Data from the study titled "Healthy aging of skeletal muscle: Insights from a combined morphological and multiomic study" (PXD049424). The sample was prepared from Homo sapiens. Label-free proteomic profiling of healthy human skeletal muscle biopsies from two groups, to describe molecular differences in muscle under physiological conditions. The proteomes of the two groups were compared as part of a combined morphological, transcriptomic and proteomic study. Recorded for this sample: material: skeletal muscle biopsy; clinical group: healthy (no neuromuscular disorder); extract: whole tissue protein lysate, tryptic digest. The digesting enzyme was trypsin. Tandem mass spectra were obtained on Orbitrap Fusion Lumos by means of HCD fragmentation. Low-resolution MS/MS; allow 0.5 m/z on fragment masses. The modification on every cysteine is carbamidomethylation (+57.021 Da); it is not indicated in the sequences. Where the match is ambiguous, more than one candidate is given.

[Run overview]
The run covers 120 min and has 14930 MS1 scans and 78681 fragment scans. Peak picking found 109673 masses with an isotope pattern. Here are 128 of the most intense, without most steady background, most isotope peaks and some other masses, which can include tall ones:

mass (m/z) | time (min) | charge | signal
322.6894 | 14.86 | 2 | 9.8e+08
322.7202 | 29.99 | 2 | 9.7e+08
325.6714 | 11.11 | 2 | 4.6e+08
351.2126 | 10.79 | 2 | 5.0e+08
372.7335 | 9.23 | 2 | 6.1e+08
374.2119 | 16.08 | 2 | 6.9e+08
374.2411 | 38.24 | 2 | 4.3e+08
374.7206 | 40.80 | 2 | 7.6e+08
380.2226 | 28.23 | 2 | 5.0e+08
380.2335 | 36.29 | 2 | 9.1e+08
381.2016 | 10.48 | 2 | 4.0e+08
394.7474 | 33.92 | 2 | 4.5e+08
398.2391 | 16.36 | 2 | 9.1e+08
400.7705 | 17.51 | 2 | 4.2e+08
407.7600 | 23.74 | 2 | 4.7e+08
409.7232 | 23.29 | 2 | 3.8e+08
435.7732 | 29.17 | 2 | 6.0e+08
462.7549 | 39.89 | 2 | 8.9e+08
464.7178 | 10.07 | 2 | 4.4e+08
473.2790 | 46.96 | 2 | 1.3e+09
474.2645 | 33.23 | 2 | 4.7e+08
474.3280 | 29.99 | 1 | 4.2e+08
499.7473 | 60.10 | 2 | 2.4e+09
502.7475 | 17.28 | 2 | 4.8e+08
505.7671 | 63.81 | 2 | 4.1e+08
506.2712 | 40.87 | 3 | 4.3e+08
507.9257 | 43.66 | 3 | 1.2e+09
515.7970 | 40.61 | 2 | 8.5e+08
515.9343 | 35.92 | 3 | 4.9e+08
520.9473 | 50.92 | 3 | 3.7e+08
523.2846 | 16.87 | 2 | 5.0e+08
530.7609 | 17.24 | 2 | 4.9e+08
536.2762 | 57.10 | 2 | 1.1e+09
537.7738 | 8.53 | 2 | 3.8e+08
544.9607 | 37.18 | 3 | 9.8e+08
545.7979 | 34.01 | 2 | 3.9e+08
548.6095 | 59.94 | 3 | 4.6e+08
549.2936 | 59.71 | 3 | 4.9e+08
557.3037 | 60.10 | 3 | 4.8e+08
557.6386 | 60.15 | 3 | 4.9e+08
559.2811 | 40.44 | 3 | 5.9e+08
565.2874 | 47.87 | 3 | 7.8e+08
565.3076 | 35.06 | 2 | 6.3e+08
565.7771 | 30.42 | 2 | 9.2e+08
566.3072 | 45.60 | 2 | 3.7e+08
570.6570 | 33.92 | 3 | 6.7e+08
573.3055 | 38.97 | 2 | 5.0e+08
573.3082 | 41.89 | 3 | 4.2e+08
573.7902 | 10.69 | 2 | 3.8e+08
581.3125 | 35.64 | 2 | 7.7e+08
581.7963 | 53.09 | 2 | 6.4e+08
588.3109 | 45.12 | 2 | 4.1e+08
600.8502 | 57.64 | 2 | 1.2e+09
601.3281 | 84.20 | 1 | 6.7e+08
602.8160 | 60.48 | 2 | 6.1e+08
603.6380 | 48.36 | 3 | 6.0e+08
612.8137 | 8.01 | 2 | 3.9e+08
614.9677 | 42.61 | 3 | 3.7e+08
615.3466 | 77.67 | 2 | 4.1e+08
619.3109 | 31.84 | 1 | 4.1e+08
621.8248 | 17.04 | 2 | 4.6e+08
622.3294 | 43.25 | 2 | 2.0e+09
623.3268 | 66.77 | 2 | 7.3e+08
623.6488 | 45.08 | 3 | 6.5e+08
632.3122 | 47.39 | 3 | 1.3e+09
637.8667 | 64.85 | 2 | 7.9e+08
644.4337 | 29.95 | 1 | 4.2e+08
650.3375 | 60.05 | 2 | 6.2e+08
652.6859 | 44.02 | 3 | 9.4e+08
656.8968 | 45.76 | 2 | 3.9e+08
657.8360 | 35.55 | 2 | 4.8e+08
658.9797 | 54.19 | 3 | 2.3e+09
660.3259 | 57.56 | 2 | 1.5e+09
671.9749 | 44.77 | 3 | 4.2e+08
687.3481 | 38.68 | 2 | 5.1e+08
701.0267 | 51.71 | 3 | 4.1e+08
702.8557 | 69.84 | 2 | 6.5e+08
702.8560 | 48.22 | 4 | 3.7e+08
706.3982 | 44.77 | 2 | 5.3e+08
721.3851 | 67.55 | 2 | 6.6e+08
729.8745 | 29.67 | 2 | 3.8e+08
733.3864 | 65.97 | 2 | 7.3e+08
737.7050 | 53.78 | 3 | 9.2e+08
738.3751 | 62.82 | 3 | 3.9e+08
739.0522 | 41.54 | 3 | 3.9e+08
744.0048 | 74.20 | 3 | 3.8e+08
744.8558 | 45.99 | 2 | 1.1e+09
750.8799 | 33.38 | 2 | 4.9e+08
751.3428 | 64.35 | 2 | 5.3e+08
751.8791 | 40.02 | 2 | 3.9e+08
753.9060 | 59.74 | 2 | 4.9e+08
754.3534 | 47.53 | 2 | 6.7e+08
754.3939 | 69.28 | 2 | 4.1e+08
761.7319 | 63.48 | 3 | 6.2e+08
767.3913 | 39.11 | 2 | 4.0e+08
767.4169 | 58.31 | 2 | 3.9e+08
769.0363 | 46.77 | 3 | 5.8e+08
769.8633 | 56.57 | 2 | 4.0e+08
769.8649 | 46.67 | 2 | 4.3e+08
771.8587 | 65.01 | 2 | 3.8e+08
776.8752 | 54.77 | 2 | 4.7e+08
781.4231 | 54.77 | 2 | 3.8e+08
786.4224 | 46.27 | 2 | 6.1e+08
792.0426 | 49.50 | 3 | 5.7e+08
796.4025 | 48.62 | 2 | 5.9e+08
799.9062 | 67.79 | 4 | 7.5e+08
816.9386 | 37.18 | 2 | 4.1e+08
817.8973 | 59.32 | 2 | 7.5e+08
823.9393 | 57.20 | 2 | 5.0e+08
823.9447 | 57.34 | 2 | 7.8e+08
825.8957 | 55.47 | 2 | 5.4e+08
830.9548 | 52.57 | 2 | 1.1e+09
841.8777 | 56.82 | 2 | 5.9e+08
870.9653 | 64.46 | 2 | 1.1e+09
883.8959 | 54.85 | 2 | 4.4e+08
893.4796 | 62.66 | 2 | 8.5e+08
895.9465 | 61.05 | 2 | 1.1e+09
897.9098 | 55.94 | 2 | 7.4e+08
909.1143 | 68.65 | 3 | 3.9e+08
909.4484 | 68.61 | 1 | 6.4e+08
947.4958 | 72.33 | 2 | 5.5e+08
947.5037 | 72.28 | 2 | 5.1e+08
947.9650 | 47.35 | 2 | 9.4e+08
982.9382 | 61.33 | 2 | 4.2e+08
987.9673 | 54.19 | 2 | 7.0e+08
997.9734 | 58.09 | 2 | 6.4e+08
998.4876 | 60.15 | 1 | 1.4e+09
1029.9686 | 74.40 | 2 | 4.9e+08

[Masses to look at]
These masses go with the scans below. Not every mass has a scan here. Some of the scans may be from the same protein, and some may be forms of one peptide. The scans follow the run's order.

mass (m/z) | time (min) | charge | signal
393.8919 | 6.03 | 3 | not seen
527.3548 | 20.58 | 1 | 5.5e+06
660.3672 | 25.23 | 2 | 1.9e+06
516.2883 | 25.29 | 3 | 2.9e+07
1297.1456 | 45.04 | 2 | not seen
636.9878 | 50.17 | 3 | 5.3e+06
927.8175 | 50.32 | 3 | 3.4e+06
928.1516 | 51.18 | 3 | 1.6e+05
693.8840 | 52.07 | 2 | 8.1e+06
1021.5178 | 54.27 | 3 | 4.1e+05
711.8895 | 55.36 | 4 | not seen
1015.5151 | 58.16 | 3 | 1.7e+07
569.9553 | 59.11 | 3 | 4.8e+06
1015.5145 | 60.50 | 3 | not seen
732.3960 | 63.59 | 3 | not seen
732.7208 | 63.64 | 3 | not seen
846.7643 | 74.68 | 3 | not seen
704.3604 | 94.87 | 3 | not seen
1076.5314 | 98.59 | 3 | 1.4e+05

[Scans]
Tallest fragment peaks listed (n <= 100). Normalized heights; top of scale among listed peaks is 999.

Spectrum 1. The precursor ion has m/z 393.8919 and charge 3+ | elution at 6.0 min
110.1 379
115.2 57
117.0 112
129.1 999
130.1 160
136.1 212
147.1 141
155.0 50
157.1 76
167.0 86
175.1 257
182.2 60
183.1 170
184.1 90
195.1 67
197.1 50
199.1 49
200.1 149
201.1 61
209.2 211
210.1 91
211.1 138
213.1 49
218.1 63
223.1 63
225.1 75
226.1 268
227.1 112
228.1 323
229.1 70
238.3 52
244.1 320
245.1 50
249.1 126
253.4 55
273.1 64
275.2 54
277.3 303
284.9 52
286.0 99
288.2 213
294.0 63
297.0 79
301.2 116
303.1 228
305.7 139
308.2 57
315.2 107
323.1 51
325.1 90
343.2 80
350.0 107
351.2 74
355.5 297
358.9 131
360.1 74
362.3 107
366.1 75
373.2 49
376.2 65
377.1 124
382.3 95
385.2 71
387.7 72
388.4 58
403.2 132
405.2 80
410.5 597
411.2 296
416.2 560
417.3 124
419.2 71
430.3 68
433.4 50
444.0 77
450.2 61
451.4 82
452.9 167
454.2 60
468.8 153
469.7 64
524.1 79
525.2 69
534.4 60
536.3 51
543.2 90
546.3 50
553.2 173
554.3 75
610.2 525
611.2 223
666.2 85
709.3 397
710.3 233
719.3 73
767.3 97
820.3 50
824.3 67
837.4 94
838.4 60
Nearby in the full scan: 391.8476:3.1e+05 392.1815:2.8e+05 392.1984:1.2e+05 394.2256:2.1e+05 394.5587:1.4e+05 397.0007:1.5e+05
Peak annotations: [(416.2, "y3"), (610.2, "y5"), (709.3, "y6"), (110.1, "imm. H"), (244.1, "b2"), (277.3, "y4 2+ or b5-NH3 2+"), (355.5, "y6 2+ or y9 3+"), (175.1, "y1"), (710.3, "y6 iso1"), (303.1, "y2"), (611.2, "y5 iso1"), (553.2, "y4"), (468.8, "y8 2+"), (417.3, "y3 iso1"), (315.2, "a3"), (286.0, "y2-NH3 or b5 2+"), (837.4, "y7"), (325.1, "b3-H2O"), (343.2, "b3"), (157.1, "y1-H2O"), (554.3, "y4 iso1"), (419.2, "y7 2+"), (838.4, "y7 iso1"), (454.2, "b4-NH3")]
First choice: DKVQVGHLQR
Est. probability: 0.99
Protein: Xin actin-binding repeat-containing protein 1 (XIRP1, Q702N8)

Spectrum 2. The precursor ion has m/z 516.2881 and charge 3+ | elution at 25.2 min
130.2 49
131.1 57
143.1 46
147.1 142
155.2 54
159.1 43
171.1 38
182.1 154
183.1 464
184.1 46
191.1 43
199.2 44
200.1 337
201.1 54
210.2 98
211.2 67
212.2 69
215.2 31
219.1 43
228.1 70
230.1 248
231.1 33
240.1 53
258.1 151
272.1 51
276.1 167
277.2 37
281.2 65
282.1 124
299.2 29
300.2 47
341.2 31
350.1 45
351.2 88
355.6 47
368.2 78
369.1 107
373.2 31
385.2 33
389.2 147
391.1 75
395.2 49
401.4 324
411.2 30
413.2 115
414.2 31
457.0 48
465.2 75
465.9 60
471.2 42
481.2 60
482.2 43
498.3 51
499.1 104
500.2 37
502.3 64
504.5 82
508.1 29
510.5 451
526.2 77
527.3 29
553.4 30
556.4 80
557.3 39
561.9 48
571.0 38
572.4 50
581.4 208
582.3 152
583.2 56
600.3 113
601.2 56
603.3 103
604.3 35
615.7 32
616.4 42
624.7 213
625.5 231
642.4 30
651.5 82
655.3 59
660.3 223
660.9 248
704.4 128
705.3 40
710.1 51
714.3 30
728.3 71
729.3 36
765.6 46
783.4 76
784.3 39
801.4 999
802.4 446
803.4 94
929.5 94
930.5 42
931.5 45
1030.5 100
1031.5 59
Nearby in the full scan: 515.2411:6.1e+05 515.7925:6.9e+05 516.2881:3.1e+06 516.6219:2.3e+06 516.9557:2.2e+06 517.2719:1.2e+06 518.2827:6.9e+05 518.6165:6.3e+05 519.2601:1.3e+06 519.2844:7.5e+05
Peak annotations: [(801.4, "y7"), (510.5, "prec-H2O 3+"), (802.4, "y7 iso1"), (200.1, "a2"), (401.4, "y7 2+"), (660.3, "y12 2+"), (624.7, "y11 2+"), (581.4, "y10 2+"), (276.1, "y2"), (258.1, "y2-H2O"), (389.2, "y3"), (147.1, "y1"), (704.4, "y6"), (282.1, "b3-NH3"), (413.2, "b8-H2O 2+"), (600.3, "b6-H2O"), (369.1, "b4-NH3"), (499.1, "b5-H2O"), (603.3, "y5"), (1030.5, "y9"), (210.2, "b2-H2O"), (929.5, "y8"), (651.5, "y12-H2O 2+"), (368.2, "b4-H2O"), (465.2, "y8 2+"), (228.1, "b2"), (281.2, "b3-H2O"), (502.3, "y4"), (1031.5, "y9 iso1"), (930.5, "y8 iso1"), (705.3, "y6 iso1"), (604.3, "y5 iso1"), (299.2, "b3")]
First choice: QVASMTKPTTIIEK
Est. probability: 0.99
Protein: Fatty acid-binding protein, heart (FABP3, P05413)

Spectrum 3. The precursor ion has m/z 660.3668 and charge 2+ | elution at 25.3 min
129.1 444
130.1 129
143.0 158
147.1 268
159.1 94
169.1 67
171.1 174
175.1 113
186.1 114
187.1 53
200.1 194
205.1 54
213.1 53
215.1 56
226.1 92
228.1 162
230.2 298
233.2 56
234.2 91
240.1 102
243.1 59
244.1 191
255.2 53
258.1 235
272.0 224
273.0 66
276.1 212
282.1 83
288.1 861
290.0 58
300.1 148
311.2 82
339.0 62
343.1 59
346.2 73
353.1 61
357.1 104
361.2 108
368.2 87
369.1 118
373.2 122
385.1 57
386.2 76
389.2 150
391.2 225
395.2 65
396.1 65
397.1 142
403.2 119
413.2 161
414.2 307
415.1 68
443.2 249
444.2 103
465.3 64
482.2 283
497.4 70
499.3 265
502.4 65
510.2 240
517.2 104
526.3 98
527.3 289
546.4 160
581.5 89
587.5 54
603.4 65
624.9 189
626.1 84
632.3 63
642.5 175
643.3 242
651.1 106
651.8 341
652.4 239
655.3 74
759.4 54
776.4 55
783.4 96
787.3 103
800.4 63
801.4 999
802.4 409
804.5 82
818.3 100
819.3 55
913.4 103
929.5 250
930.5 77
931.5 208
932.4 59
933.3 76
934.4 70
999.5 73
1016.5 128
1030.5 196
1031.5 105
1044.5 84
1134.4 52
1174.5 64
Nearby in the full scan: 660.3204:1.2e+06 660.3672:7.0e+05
Against scan 2, the neutral mass is about 227.12 Da lighter. Recurring here: scan 2's y4, y5, y7, y8, y8 2+, y9, y10 2+ and y11 2+.
Peak annotations: [(801.4, "y7"), (129.1, "y1-H2O"), (802.4, "y7 iso1"), (651.8, "prec-H2O 2+"), (147.1, "y1"), (929.5, "y8"), (258.1, "y2-H2O"), (391.2, "b4"), (272.0, "b3-H2O"), (276.1, "y2"), (931.5, "b9"), (1030.5, "y9"), (624.9, "y11 2+"), (389.2, "y3"), (1016.5, "a10"), (373.2, "b4-H2O"), (1031.5, "y9 iso1"), (913.4, "b9-H2O"), (818.3, "b8"), (783.4, "y7-H2O"), (159.1, "b2"), (581.5, "y10 2+"), (1044.5, "b10"), (930.5, "y8 iso1"), (502.4, "y4"), (603.4, "y5"), (465.3, "y8 2+"), (800.4, "b8-H2O"), (932.4, "b9 iso1"), (290.0, "b3"), (819.3, "b8 iso1")]
First choice: ASMTKPTTIIEK
Est. probability: 0.99
Protein: Fatty acid-binding protein, heart (FABP3, P05413)

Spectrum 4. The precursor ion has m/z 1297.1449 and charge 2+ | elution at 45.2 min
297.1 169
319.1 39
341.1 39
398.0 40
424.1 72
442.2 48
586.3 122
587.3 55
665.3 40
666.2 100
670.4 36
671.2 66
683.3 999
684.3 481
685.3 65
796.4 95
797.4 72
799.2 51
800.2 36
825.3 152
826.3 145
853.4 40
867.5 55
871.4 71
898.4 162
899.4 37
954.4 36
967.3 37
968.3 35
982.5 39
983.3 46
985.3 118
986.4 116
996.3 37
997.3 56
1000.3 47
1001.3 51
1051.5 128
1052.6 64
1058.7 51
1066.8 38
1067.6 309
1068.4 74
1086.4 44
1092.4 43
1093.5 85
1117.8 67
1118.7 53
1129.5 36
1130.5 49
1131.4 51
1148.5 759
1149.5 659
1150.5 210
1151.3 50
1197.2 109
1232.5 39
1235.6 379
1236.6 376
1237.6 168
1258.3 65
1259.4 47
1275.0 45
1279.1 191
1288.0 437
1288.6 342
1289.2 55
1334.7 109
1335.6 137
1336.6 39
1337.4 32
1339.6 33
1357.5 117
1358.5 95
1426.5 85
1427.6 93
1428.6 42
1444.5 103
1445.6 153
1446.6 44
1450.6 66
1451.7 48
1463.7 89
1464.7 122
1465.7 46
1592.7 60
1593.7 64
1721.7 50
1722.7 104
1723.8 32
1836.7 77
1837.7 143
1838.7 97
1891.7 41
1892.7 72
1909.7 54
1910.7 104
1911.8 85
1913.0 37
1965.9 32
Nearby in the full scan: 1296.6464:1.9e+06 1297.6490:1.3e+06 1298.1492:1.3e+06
Peak annotations: [(683.3, "y7"), (1148.5, "y12"), (1149.5, "y12 iso1"), (684.3, "y7 iso1"), (1288.0, "prec-H2O 2+"), (1235.6, "y13"), (1288.6, "prec-NH3 2+"), (1051.5, "y11"), (586.3, "y6"), (1357.5, "b13"), (1334.7, "y14"), (1444.5, "b14"), (666.2, "y7-NH3"), (796.4, "y8"), (1358.5, "b13 iso1"), (1427.6, "b14-NH3"), (1463.7, "y15"), (1426.5, "b14-H2O"), (1892.7, "b19-NH3"), (871.4, "b9"), (1052.6, "y11 iso1"), (1593.7, "y16 iso1"), (1592.7, "y16"), (867.5, "y9"), (587.3, "y6 iso1"), (1909.7, "b19"), (1721.7, "y17"), (1130.5, "y12-H2O"), (442.2, "b5-H2O"), (1000.3, "b10"), (983.3, "b10-NH3"), (1428.6, "b14-NH3 iso1"), (853.4, "b9-H2O"), (665.3, "y7-H2O"), (982.5, "b10-H2O"), (341.1, "b4-H2O"), (319.1, "y3"), (954.4, "y10"), (1129.5, "b11"), (1339.6, "b13-H2O")]
First choice: EAGTTPAKDEEEVSPPSALPPGLGSR via the M+1 peak
Est. probability: 0.99
Protein: Isoform 4 of Myosin-binding protein C, slow-type (MYBPC1, Q00872-4) (or a close relative)

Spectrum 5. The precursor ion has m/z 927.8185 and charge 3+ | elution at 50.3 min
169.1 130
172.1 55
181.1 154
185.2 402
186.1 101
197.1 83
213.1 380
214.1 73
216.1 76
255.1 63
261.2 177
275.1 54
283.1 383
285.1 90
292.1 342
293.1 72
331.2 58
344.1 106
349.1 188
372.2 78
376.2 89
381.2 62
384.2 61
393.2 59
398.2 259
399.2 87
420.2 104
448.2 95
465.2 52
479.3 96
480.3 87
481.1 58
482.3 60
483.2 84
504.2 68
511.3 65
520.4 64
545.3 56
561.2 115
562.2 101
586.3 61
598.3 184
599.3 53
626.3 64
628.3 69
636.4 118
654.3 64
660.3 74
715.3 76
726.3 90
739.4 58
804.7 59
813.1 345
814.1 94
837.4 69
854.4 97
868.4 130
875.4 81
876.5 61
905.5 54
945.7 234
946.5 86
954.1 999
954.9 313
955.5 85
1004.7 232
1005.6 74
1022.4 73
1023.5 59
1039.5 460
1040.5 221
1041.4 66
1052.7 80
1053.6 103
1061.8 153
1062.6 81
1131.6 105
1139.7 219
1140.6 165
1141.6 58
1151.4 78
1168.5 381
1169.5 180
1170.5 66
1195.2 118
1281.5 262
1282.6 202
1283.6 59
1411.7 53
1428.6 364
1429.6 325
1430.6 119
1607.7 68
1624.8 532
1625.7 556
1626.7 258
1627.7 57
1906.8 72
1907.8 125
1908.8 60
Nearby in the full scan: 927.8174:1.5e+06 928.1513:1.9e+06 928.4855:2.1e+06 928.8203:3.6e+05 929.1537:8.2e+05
Peak annotations: [(954.1, "y17 2+"), (1625.7, "y14 iso1"), (1624.8, "y14"), (1039.5, "y9"), (185.2, "a2"), (1168.5, "y10"), (213.1, "b2"), (1428.6, "y12"), (813.1, "y14 2+"), (1429.6, "y12 iso1"), (1281.5, "y11"), (398.2, "y3"), (1004.7, "y18 2+"), (1040.5, "y9 iso1"), (1139.7, "y21 2+"), (1282.6, "y11 iso1"), (598.3, "y5"), (1169.5, "y10 iso1"), (261.2, "y2"), (1061.8, "y19 2+"), (868.4, "y15-NH3 2+ or y15-H2O 2+"), (636.4, "y17 3+"), (561.2, "b5"), (854.4, "y7"), (726.3, "y6"), (376.2, "b3"), (399.2, "y3 iso1"), (955.5, "b9-NH3 or b18-H2O 2+"), (875.4, "b8"), (1151.4, "y10-NH3"), (715.3, "y12 2+"), (660.3, "b6"), (1022.4, "y9-NH3"), (628.3, "b12 2+"), (837.4, "y7-NH3"), (504.2, "b4"), (511.3, "y4"), (520.4, "y9 2+"), (381.2, "y3-NH3"), (1023.5, "y9-NH3 iso1"), (905.5, "y16 2+"), (1411.7, "y12-NH3"), (599.3, "y5 iso1")]
First choice: VIYQGVNTPGQPVFLEGQQQSLHNK
Est. probability: 0.99
Protein: Isoform 4 of Myosin-binding protein C, slow-type (MYBPC1, Q00872-4) (or a close relative)

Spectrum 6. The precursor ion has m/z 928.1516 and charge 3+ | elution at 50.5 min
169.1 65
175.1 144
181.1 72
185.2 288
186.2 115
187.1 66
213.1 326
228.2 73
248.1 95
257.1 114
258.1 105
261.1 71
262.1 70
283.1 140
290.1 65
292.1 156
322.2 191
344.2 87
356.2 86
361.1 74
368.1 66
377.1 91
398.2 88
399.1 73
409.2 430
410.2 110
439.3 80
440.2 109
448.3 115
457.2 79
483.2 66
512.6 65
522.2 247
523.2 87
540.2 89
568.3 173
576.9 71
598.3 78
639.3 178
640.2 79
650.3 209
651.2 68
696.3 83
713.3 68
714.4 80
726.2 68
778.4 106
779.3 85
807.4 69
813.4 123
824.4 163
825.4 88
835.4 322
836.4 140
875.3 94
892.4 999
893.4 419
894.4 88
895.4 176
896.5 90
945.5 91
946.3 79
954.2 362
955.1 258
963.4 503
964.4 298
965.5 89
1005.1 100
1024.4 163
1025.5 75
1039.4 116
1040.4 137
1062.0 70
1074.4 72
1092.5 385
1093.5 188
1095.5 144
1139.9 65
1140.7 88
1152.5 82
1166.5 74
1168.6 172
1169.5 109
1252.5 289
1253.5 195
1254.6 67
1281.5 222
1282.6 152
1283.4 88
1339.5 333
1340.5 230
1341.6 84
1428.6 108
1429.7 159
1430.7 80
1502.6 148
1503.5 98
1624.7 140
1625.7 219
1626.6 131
Peak annotations: [(954.2, "y17 2+"), (213.1, "b2"), (185.2, "a2"), (1625.7, "y14"), (895.4, "y24 3+"), (1429.7, "y12"), (1040.4, "y9"), (1626.6, "y14 iso1"), (813.4, "y14 2+"), (1005.1, "y18 2+"), (875.3, "b8"), (398.2, "y3"), (1152.5, "y10-NH3"), (1430.7, "y12 iso1"), (598.3, "y5"), (261.1, "y2"), (1062.0, "y19 2+"), (807.4, "b15 2+"), (726.2, "y6")]
First choice: VIYQGVNTPGQPVFLEGQQ[Deamidated]QSLHNK
Est. probability: 0.25
Lower-ranked matches: VIYQGVNTPGQPVFLEGQQQSLHNK via the M+1 peak 0.25; VIYQGVNTPGQPVFLEGQ[Deamidated]QQSLHNK 0.25; VIYQGVNTPGQPVFLEGQQQ[Deamidated]SLHNK 0.05
Protein: Isoform 4 of Myosin-binding protein C, slow-type (MYBPC1, Q00872-4) (or a close relative)

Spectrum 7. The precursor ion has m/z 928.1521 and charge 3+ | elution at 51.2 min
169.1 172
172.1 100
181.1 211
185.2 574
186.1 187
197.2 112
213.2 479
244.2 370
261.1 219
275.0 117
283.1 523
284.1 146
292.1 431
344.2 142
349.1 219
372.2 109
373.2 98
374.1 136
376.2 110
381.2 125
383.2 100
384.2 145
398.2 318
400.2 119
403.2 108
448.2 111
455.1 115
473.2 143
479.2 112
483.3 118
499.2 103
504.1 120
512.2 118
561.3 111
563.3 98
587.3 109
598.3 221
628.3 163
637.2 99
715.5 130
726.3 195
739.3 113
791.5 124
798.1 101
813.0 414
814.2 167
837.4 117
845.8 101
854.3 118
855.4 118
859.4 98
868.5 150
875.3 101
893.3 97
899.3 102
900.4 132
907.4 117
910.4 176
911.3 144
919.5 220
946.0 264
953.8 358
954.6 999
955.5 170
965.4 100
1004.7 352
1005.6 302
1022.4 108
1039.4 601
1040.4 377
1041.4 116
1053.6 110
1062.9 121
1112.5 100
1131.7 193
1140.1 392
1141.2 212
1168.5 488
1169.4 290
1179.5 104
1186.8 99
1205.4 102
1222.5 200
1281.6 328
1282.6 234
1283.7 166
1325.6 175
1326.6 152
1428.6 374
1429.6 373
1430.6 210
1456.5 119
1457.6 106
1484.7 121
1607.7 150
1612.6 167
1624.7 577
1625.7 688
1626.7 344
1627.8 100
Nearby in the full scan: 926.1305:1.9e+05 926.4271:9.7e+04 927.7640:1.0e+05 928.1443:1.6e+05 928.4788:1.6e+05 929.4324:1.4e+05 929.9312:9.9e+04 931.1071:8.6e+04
Peak annotations: [(1625.7, "y14 iso1"), (1039.4, "y9"), (1624.7, "y14"), (185.2, "a2"), (1168.5, "y10"), (213.2, "b2"), (813.0, "y14 2+"), (1040.4, "y9 iso1"), (1428.6, "y12"), (1429.6, "y12 iso1"), (953.8, "y17 2+"), (1004.7, "y18 2+"), (1281.6, "y11"), (398.2, "y3"), (1169.4, "y10 iso1"), (1282.6, "y11 iso1"), (598.3, "y5"), (261.1, "y2"), (726.3, "y6"), (628.3, "b12 2+"), (900.4, "b17 2+"), (504.1, "b4"), (854.3, "y7"), (837.4, "y7-NH3"), (561.3, "b5"), (376.2, "b3"), (875.3, "b8"), (965.4, "y8-NH3")]
First choice: VIYQGVNTPGQPVFLEGQQQSLHNK via the M+1 peak
Est. probability: 0.80
Lower-ranked matches: VIYQGVN[Deamidated]TPGQPVFLEGQQQSLHNK 0.05
Protein: Isoform 4 of Myosin-binding protein C, slow-type (MYBPC1, Q00872-4) (or a close relative)

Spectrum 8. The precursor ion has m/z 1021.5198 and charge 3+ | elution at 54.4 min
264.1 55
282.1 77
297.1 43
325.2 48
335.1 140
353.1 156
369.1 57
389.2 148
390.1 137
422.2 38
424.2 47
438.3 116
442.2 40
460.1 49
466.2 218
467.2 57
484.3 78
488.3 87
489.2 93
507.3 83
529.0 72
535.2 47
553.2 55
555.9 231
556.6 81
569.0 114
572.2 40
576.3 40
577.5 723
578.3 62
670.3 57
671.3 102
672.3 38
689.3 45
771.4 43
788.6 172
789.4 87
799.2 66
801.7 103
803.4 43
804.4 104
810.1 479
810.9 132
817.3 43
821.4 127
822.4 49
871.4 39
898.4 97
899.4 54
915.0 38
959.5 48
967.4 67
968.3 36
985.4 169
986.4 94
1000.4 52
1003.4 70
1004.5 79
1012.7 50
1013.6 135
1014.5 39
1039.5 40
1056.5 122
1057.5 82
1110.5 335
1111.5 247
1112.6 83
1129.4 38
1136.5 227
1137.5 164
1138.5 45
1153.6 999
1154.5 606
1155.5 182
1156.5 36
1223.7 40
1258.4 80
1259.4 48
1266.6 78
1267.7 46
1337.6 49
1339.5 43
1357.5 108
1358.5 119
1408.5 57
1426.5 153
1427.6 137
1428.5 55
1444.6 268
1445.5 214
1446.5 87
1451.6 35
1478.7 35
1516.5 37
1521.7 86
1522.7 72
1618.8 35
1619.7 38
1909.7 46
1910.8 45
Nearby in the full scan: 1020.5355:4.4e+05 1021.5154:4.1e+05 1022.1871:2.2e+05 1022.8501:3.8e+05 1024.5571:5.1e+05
Peak annotations: [(1153.6, "y11"), (577.5, "y11 2+"), (1154.5, "y11 iso1"), (810.1, "y16 2+"), (1444.6, "b14"), (1136.5, "y11-NH3"), (1445.5, "b14 iso1"), (1426.5, "b14-H2O"), (1056.5, "y10"), (1357.5, "b13"), (488.3, "y4"), (1521.7, "y15"), (1057.5, "y10 iso1"), (1258.4, "b12"), (1266.6, "y12"), (1522.7, "y15 iso1"), (1000.4, "b10"), (1337.6, "y13"), (460.1, "b5"), (959.5, "y9"), (1259.4, "b12 iso1"), (1267.7, "y12 iso1"), (1909.7, "b19"), (1910.8, "b19 iso1"), (1339.5, "b13-H2O"), (442.2, "b5-H2O"), (1039.5, "y10-NH3"), (871.4, "b9"), (1129.4, "b11"), (1619.7, "y16 iso1"), (1618.8, "y16")]
First choice: EAGTTPAKDEEEVSPPSALPPGLGSR[Deamidated]ALER
Est. probability: 0.85
Protein: Isoform 4 of Myosin-binding protein C, slow-type (MYBPC1, Q00872-4) (or a close relative)

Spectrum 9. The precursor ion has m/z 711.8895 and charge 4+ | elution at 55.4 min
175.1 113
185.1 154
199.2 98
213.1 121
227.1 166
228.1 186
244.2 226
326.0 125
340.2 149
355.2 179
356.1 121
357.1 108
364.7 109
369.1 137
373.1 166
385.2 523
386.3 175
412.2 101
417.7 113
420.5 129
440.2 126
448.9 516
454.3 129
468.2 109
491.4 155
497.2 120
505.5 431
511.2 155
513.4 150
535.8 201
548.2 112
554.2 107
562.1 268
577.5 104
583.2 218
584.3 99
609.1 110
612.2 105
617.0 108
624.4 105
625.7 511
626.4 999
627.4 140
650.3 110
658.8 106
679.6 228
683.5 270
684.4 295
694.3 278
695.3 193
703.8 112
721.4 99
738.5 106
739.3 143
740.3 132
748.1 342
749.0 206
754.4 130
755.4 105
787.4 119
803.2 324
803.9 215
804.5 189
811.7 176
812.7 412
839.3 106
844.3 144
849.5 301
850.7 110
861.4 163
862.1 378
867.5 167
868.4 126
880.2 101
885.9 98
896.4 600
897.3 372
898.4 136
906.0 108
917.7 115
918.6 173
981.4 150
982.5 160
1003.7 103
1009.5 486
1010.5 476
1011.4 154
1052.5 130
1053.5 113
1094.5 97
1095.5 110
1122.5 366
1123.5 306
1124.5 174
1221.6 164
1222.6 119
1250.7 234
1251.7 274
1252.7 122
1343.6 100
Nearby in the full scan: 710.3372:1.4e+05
Peak annotations: [(626.4, "y5"), (896.4, "b8 or b16 2+"), (385.2, "y3"), (448.9, "b8 2+"), (1009.5, "b9"), (505.5, "b9 2+"), (1122.5, "b10"), (748.1, "y13 2+"), (1123.5, "b10 iso1"), (849.5, "y7-H2O"), (694.3, "b6-NH3"), (683.5, "y12 2+"), (1250.7, "y11"), (583.2, "b5"), (386.3, "y3 iso1"), (867.5, "y7"), (861.4, "y15 2+"), (185.1, "b3 2+"), (513.4, "y4"), (627.4, "y5 iso1"), (369.1, "b3"), (754.4, "y6"), (1052.5, "y9"), (175.1, "y1"), (468.2, "b4"), (839.3, "b7"), (577.5, "y10 2+"), (584.3, "b5 iso1")]
First choice: RPDVDQQGLLVQEDPTGQLQLKPLR via the M+1 peak
Est. probability: 0.60
Lower-ranked matches: RPDVDQQGLLVQ[Deamidated]EDPTGQLQLKPLR 0.25
Protein: Xin actin-binding repeat-containing protein 1 (XIRP1, Q702N8)

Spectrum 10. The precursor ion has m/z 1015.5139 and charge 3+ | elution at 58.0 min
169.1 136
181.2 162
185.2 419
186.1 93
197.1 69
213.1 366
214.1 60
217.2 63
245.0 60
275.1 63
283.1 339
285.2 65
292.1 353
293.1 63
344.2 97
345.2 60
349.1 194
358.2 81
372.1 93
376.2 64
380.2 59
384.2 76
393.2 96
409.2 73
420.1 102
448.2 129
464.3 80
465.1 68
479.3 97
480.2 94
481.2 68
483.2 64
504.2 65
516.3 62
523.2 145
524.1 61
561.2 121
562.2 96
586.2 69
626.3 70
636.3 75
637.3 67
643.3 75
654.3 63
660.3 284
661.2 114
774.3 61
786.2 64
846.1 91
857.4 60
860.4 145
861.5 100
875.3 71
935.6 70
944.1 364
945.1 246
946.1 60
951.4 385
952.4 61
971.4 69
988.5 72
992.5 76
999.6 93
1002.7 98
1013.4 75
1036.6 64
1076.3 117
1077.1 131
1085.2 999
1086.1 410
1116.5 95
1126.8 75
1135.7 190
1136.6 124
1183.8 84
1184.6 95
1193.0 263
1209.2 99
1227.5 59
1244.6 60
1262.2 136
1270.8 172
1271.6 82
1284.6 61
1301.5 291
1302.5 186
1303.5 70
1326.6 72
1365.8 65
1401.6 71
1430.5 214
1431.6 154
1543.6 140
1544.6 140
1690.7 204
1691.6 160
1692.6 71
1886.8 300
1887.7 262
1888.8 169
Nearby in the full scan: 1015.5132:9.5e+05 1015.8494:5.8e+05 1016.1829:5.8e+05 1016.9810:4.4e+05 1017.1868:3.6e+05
Peak annotations: [(1085.2, "y19 2+"), (185.2, "a2"), (213.1, "b2"), (944.1, "y16 2+"), (1886.8, "y16"), (1301.5, "y11"), (660.3, "y5 or b6"), (1193.0, "y21 2+ or b22 2+"), (1887.7, "y16 iso1"), (1430.5, "y12"), (1690.7, "y14"), (1135.7, "y20 2+"), (1302.5, "y11 iso1"), (1270.8, "y23 2+"), (1691.6, "y14 iso1"), (1431.6, "y12 iso1"), (860.4, "y7"), (523.2, "y4"), (1544.6, "y13 iso1"), (1543.6, "y13"), (561.2, "b5"), (861.5, "y7 iso1"), (1116.5, "y9"), (846.1, "y14 2+"), (358.2, "b3-H2O"), (409.2, "y3"), (988.5, "y8"), (875.3, "b8"), (971.4, "y8-NH3"), (504.2, "b4"), (376.2, "b3"), (1036.6, "y18 2+"), (774.3, "b7"), (1284.6, "y11-NH3"), (524.1, "y4 iso1"), (857.4, "b8-H2O"), (1244.6, "y10"), (1227.5, "y10-NH3")]
First choice: VIYQGVNTPGQPVFLEGQQQSLHNKDF via the M+1 peak
Est. probability: 0.90
Protein: Isoform 4 of Myosin-binding protein C, slow-type (MYBPC1, Q00872-4) (or a close relative)

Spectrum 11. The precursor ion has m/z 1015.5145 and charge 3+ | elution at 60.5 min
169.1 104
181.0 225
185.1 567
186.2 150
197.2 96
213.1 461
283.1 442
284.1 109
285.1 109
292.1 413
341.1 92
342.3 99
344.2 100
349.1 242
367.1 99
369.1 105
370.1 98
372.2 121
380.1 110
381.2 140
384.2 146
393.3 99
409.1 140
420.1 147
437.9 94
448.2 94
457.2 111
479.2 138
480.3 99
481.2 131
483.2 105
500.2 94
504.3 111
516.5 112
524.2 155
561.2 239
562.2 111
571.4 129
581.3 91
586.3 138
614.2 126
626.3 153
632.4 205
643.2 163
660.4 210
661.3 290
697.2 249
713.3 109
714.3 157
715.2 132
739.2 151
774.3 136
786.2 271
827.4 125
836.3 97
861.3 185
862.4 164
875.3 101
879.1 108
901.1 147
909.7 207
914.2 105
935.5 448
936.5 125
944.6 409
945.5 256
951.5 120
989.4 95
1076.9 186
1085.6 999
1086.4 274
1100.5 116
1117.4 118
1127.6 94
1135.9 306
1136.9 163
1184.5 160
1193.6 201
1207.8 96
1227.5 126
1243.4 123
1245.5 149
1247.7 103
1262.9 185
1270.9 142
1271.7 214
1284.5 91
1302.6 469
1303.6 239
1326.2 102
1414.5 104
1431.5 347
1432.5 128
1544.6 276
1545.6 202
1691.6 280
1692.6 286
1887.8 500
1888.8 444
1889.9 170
Relative to scan 5, the neutral mass is about 263.09 Da heavier. The peaks in common include that scan's b2, b4, b5, b6 and b8. Moved by the same mass: that scan's y2 to 524.2 (y4 here), y3 to 661.3 (y5 here), y5 to 861.3 (y7 here), y6 to 989.4 (y8 here), y7 to 1117.4 (y9 here).
Peak annotations: [(1085.6, "y19 2+"), (185.1, "a2"), (1887.8, "y16"), (1302.6, "y11"), (213.1, "b2"), (935.5, "y16-H2O 2+"), (1888.8, "y16 iso1"), (944.6, "y16 2+"), (1431.5, "y12"), (1135.9, "y20 2+ or b21 2+"), (661.3, "y5"), (1692.6, "y14 iso1"), (1691.6, "y14"), (1544.6, "y13"), (561.2, "b5"), (1303.6, "y11 iso1"), (660.4, "b6"), (1545.6, "y13 iso1"), (861.3, "y7"), (643.2, "y5-H2O or b6-NH3"), (524.2, "y4"), (1245.5, "y10"), (1270.9, "y23 2+"), (409.1, "y3"), (774.3, "y6 or b7"), (1432.5, "y12 iso1"), (1227.5, "y10-H2O"), (1117.4, "y9"), (1100.5, "y9-NH3"), (562.2, "b5 iso1"), (504.3, "b4"), (1414.5, "y12-NH3"), (875.3, "b8"), (989.4, "y8"), (1284.5, "y11-H2O")]
First choice: VIYQGVNTPGQPVFLEGQQQSLHN[Deamidated]KDF
Est. probability: 0.98
Protein: Isoform 4 of Myosin-binding protein C, slow-type (MYBPC1, Q00872-4) (or a close relative)

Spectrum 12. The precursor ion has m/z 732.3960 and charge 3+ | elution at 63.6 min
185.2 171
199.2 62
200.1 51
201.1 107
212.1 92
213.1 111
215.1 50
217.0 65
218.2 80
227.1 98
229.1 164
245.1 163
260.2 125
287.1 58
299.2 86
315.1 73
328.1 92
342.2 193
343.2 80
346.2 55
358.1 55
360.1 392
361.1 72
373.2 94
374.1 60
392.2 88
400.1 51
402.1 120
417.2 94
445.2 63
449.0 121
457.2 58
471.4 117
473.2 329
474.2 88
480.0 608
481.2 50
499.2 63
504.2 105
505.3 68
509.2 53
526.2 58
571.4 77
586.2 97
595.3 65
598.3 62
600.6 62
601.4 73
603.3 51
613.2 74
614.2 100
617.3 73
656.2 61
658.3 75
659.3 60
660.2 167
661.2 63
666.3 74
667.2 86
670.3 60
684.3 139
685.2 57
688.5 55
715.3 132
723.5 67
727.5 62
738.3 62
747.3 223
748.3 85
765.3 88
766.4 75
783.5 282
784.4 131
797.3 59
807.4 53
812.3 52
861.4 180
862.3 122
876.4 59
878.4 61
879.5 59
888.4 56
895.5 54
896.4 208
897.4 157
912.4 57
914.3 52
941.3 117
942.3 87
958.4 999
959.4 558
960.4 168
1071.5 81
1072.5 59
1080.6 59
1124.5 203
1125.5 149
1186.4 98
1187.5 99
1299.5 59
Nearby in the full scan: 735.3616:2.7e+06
Peak annotations: [(958.4, "y10"), (480.0, "y10 2+"), (959.4, "y10 iso1"), (783.5, "b9"), (747.3, "y8"), (896.4, "b10"), (1124.5, "b12"), (861.4, "y9"), (185.2, "a2"), (660.2, "y7"), (1125.5, "b12 iso1"), (684.3, "b8"), (784.4, "b9 iso1"), (862.3, "y9 iso1"), (941.3, "y10-NH3"), (213.1, "b2"), (201.1, "y2-NH3"), (1186.4, "y12"), (586.2, "y6-NH3"), (417.2, "y4"), (328.1, "y3-H2O"), (765.3, "b9-H2O"), (392.2, "b9 2+"), (942.3, "y10-NH3 iso1"), (748.3, "y8 iso1"), (1071.5, "y11"), (218.2, "y2"), (613.2, "b7"), (666.3, "b8-H2O"), (595.3, "b7-H2O"), (661.2, "y7 iso1"), (1299.5, "y13"), (1072.5, "y11 iso1"), (526.2, "b6"), (685.2, "b8 iso1"), (346.2, "y3"), (509.2, "b6-NH3"), (400.1, "y4-NH3"), (603.3, "y6")]
First choice: LVGQGASAVLLDLPNSGGEAQAK
Est. probability: 0.99
Protein: 3-hydroxyacyl-CoA dehydrogenase type-2 (HSD17B10, Q99714)

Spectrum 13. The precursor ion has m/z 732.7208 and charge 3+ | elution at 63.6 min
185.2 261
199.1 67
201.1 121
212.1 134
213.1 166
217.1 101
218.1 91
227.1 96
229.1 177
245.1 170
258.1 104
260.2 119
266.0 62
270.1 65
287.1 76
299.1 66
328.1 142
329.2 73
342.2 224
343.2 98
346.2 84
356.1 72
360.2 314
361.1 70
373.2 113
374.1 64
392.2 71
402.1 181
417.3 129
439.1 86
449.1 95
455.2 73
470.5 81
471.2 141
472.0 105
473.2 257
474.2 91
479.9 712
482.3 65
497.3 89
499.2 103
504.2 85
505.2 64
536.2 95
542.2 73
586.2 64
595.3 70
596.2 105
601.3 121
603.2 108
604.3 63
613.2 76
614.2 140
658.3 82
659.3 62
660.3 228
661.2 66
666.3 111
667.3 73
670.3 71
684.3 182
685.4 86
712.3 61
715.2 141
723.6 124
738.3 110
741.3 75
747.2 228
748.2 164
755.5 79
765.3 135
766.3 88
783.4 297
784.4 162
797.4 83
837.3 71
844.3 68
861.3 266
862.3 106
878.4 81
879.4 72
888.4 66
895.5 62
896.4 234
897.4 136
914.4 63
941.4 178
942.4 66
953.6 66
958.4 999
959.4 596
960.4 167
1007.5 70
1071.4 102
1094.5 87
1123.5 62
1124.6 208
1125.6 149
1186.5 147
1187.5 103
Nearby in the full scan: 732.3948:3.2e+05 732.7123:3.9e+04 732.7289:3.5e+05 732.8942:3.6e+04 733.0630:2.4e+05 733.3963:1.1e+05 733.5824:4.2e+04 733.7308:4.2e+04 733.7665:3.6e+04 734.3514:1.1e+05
Peak annotations: [(479.9, "y10 2+"), (959.4, "y10"), (783.4, "b9"), (185.2, "a2"), (896.4, "b10"), (747.2, "y8"), (660.3, "y7"), (1124.6, "b12"), (684.3, "b8"), (941.4, "y10-H2O"), (960.4, "y10 iso1"), (213.1, "b2"), (784.4, "b9 iso1"), (1125.6, "b12 iso1"), (328.1, "y3-H2O"), (897.4, "b10 iso1"), (765.3, "b9-H2O"), (417.3, "y4"), (666.3, "b8-H2O"), (603.2, "y6"), (218.1, "y2"), (685.4, "b8 iso1"), (346.2, "y3"), (797.4, "b17 2+"), (613.2, "b7"), (455.2, "b5"), (595.3, "b7-H2O"), (844.3, "y9-H2O"), (661.2, "y7 iso1"), (270.1, "b3"), (586.2, "y6-NH3")]
First choice: LVGQGASAVLLDLPN[Deamidated]SGGEAQAK
Est. probability: 0.45
Lower-ranked matches: LVGQGASAVLLDLPNSGGEAQAK via the M+1 peak 0.35
Protein: 3-hydroxyacyl-CoA dehydrogenase type-2 (HSD17B10, Q99714), if the peptide is right

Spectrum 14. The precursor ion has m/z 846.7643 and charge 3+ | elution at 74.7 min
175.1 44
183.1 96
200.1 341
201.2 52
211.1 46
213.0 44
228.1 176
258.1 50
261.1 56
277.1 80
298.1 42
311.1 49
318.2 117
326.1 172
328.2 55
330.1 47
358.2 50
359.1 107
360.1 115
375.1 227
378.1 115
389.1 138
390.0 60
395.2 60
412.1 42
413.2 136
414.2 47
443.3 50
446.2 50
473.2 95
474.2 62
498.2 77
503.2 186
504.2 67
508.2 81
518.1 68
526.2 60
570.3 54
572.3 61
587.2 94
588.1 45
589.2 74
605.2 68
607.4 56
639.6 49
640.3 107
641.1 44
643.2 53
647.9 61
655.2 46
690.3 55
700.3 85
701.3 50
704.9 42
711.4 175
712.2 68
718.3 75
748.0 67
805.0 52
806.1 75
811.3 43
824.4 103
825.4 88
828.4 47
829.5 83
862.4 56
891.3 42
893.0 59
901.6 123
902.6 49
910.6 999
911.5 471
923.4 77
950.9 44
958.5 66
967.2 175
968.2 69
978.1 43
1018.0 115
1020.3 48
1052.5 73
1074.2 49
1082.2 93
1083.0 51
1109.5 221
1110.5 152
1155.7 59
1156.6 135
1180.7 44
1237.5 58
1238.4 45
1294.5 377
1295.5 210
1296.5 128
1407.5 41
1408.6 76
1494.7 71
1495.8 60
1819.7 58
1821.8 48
Peak annotations: [(910.6, "y18 2+"), (200.1, "a2"), (375.1, "b3"), (1109.5, "y11"), (503.2, "y5"), (228.1, "b2"), (711.4, "y7"), (1110.5, "y11 iso1"), (1018.0, "y20 2+"), (359.1, "y3"), (640.3, "y6"), (824.4, "y8"), (587.2, "b5-H2O"), (1082.2, "b21-NH3 2+ or y21 2+"), (700.3, "b6-H2O"), (923.4, "y9"), (1408.6, "y14"), (718.3, "b6"), (806.1, "y16 2+"), (1052.5, "y10"), (712.2, "y7 iso1"), (605.2, "b5"), (862.4, "y17 2+"), (690.3, "a6"), (446.2, "y4"), (358.2, "b3-NH3"), (211.1, "b2-NH3"), (641.1, "y6 iso1"), (175.1, "y1"), (704.9, "y14 2+")]
First choice: NLFETLPLDSIGQ[Deamidated]GEVLAHGSPSR
Est. probability: 0.70
Lower-ranked matches: NLFETLPLDSIGQGEVLAHGSPSR via the M+1 peak 0.10
Protein: Xin actin-binding repeat-containing protein 1 (XIRP1, Q702N8)

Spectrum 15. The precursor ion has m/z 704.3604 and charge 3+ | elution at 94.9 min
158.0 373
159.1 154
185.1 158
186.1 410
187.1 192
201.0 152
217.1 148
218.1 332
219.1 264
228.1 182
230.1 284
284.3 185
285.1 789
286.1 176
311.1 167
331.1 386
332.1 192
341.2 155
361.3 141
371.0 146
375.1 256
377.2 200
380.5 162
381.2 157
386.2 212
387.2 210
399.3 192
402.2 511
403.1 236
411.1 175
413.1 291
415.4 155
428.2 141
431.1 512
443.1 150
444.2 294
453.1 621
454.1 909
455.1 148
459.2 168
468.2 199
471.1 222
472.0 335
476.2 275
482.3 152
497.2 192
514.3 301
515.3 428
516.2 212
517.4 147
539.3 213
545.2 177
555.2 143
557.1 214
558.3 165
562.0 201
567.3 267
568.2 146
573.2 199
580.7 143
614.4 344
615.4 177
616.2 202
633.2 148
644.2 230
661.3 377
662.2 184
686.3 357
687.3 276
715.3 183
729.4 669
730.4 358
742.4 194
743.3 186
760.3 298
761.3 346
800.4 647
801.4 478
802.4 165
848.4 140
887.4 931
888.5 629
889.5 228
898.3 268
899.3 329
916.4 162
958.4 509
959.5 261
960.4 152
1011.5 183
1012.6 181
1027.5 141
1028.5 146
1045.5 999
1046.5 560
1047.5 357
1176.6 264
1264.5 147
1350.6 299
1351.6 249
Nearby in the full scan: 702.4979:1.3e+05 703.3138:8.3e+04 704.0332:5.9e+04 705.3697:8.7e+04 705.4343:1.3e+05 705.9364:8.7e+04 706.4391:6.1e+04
Peak annotations: [(1045.5, "y11"), (887.4, "y9"), (285.1, "b3"), (729.4, "y7"), (800.4, "y8"), (888.5, "y9 iso1"), (1046.5, "y11 iso1"), (402.2, "y4"), (958.4, "y10"), (515.3, "y5"), (186.1, "b2"), (331.1, "y3"), (158.0, "a2"), (730.4, "y7 iso1"), (761.3, "b7"), (614.4, "y6"), (218.1, "y2"), (1350.6, "y14"), (1176.6, "y12"), (959.5, "y10 iso1"), (1351.6, "y14 iso1"), (644.2, "b6-H2O"), (386.2, "b4"), (497.2, "b5-H2O"), (615.4, "y6 iso1"), (1028.5, "y11-NH3"), (848.4, "b8")]
First choice: NAVTQ[Deamidated]FVSSMSASADVLALAK
Est. probability: 0.30
Lower-ranked matches: NAVTQFVSSMSASADVLALAK via the M+1 peak 0.25; N[Deamidated]AVTQFVSSMSASADVLALAK 0.10
Protein: Cytochrome b-c1 complex subunit Rieske, mitochondrial (UQCRFS1, P47985) (or a close relative), if the peptide is right

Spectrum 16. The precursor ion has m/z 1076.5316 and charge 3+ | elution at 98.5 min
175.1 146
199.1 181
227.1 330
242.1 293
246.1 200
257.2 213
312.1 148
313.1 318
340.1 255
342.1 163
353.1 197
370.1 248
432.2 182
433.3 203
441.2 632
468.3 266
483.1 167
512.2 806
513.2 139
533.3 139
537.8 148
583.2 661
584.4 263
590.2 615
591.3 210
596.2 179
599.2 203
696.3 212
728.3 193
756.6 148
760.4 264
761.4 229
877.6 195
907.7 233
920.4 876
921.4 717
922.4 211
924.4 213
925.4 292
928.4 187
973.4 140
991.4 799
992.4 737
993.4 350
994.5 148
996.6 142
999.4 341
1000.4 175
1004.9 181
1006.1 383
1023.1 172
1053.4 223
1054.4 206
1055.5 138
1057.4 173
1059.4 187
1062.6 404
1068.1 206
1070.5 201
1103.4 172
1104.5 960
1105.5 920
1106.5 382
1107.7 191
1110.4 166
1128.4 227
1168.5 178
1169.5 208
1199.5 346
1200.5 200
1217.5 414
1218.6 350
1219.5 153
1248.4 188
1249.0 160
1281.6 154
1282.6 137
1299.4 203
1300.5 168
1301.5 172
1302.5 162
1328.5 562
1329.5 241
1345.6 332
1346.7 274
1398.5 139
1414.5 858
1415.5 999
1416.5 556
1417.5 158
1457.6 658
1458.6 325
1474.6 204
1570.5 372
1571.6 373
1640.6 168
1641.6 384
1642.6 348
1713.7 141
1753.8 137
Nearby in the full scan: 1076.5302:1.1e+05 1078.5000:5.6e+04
Peak annotations: [(1104.5, "y11"), (920.4, "y9"), (1414.5, "b14"), (991.4, "y10"), (590.2, "y6"), (1217.5, "y12"), (1218.6, "y12 iso1"), (1345.6, "y13"), (1346.7, "y13 iso1"), (760.4, "y8"), (1053.4, "b11"), (924.4, "b10"), (591.3, "y6 iso1"), (1299.4, "b13"), (246.1, "y2"), (877.6, "b17 2+"), (432.2, "y4"), (1168.5, "b12"), (1640.6, "b16"), (1300.5, "b13 iso1"), (1281.6, "b13-H2O"), (312.1, "b3"), (756.6, "b15 2+"), (175.1, "y1"), (996.6, "b19-H2O 2+"), (973.4, "y10-H2O"), (533.3, "y5"), (1753.8, "b17"), (1282.6, "b13-H2O iso1")]
First choice: LPTPGSSGNIEDMDPELQQLLACGLGTSVAR via the M+1 peak
Est. probability: 0.70
Lower-ranked matches: LPTPGSSGNIEDMDPELQQ[Deamidated]LLACGLGTSVAR 0.15; LPTPGSSGNIEDMDPELQ[Deamidated]QLLACGLGTSVAR 0.05
Protein: Xin actin-binding repeat-containing protein 1 (XIRP1, Q702N8)

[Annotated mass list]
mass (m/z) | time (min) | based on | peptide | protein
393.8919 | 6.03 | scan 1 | DKVQVGHLQR | XIRP1
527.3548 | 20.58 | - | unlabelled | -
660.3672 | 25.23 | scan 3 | ASMTKPTTIIEK | FABP3
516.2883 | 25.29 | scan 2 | QVASMTKPTTIIEK | FABP3
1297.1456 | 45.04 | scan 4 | EAGTTPAKDEEEVSPPSALPPGLGSR via the M+1 peak | MYBPC1 (or a close relative)
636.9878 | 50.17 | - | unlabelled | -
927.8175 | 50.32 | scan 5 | VIYQGVNTPGQPVFLEGQQQSLHNK | MYBPC1 (or a close relative)
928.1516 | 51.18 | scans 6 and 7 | VIYQGVNTPGQPVFLEGQQQSLHNK via the M+1 peak (modification uncertain) | MYBPC1 (or a close relative)
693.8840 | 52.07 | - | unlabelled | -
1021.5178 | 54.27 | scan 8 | EAGTTPAKDEEEVSPPSALPPGLGSR[Deamidated]ALER | MYBPC1 (or a close relative)
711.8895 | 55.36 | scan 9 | RPDVDQQGLLVQEDPTGQLQLKPLR via the M+1 peak (uncertain) | XIRP1
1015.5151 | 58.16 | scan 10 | VIYQGVNTPGQPVFLEGQQQSLHNKDF via the M+1 peak | MYBPC1 (or a close relative)
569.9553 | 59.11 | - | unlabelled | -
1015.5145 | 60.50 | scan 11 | VIYQGVNTPGQPVFLEGQQQSLHN[Deamidated]KDF | MYBPC1 (or a close relative)
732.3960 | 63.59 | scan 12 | LVGQGASAVLLDLPNSGGEAQAK | HSD17B10
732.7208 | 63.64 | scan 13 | LVGQGASAVLLDLPN[Deamidated]SGGEAQAK (only a guess) | HSD17B10, if the peptide is right
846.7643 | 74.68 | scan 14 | NLFETLPLDSIGQ[Deamidated]GEVLAHGSPSR (uncertain) | XIRP1
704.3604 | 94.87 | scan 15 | NAVTQ[Deamidated]FVSSMSASADVLALAK (only a guess) | UQCRFS1 (or a close relative), if the peptide is right
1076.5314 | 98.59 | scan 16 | LPTPGSSGNIEDMDPELQQLLACGLGTSVAR via the M+1 peak (modification uncertain) | XIRP1

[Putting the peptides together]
- Scans 1, 9, 14 and 16: 4 peptides of Xin actin-binding repeat-containing protein 1 (XIRP1, Q702N8). These scans cover residues 395-404, 443-466 and 837-892 of its 1843 residues.
- Scans 2 and 3: 2 peptides of Fatty acid-binding protein, heart (FABP3, P05413). These scans cover residues 32-45 of its 133 residues.
- Scans 4, 5, 6, 7, 8, 10 and 11: 4 peptides of Isoform 4 of Myosin-binding protein C, slow-type (MYBPC1, Q00872-4). These scans cover residues 27-56 and 1145-1171 of its 1171 residues. Each could also come from a close relative.